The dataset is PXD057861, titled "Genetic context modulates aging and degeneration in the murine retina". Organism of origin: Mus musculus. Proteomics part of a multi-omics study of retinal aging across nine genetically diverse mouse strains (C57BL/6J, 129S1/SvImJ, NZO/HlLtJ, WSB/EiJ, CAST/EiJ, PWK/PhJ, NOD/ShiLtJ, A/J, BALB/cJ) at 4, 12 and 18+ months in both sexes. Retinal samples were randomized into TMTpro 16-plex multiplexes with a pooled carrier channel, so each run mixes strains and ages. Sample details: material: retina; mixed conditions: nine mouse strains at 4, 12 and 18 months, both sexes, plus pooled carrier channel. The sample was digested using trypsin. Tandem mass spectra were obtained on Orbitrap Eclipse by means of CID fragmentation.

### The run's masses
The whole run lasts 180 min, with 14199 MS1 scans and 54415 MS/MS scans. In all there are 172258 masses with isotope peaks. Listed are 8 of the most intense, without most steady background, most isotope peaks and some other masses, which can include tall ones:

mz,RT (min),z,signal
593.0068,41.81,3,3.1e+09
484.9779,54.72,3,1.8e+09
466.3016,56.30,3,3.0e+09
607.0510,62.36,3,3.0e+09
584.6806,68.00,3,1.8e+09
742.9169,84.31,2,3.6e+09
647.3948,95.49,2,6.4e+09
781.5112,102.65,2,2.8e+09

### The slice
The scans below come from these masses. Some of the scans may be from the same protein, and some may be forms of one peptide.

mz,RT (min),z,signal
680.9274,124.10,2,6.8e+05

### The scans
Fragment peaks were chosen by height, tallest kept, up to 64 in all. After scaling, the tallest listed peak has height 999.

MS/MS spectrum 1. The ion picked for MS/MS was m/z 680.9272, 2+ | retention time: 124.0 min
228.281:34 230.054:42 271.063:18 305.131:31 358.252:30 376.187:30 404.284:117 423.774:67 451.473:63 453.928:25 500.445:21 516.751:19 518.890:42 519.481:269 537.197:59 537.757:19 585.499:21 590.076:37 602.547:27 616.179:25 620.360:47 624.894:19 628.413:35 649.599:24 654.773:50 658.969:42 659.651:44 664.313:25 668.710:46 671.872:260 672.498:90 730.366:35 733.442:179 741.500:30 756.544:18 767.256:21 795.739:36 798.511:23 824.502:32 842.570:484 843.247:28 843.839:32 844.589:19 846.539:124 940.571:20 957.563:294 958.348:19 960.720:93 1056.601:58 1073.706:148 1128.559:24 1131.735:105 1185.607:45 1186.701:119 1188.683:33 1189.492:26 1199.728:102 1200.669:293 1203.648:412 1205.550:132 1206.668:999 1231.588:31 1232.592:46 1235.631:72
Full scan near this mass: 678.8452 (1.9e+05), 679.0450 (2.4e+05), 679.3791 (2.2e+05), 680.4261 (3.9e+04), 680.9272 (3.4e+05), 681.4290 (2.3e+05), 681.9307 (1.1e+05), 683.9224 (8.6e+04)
Assignments: y5 = 628.413; y6 = 741.500; y7 = 842.570; y8 = 957.563; b1 = 404.284; b3 = 620.360; b4 = 733.442; b5 = 846.539; y8-NH3 = 940.571; b7-NH3 = 1056.601
Proposed peptide: (tmtpro)-VDTILNLIR (prob. 0.99)
Source protein: AP-2 complex subunit alpha-1 (Ap2a1, P17426) (or a close relative)

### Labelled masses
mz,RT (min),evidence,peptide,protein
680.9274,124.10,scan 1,(tmtpro)-VDTILNLIR,Ap2a1 (or a close relative)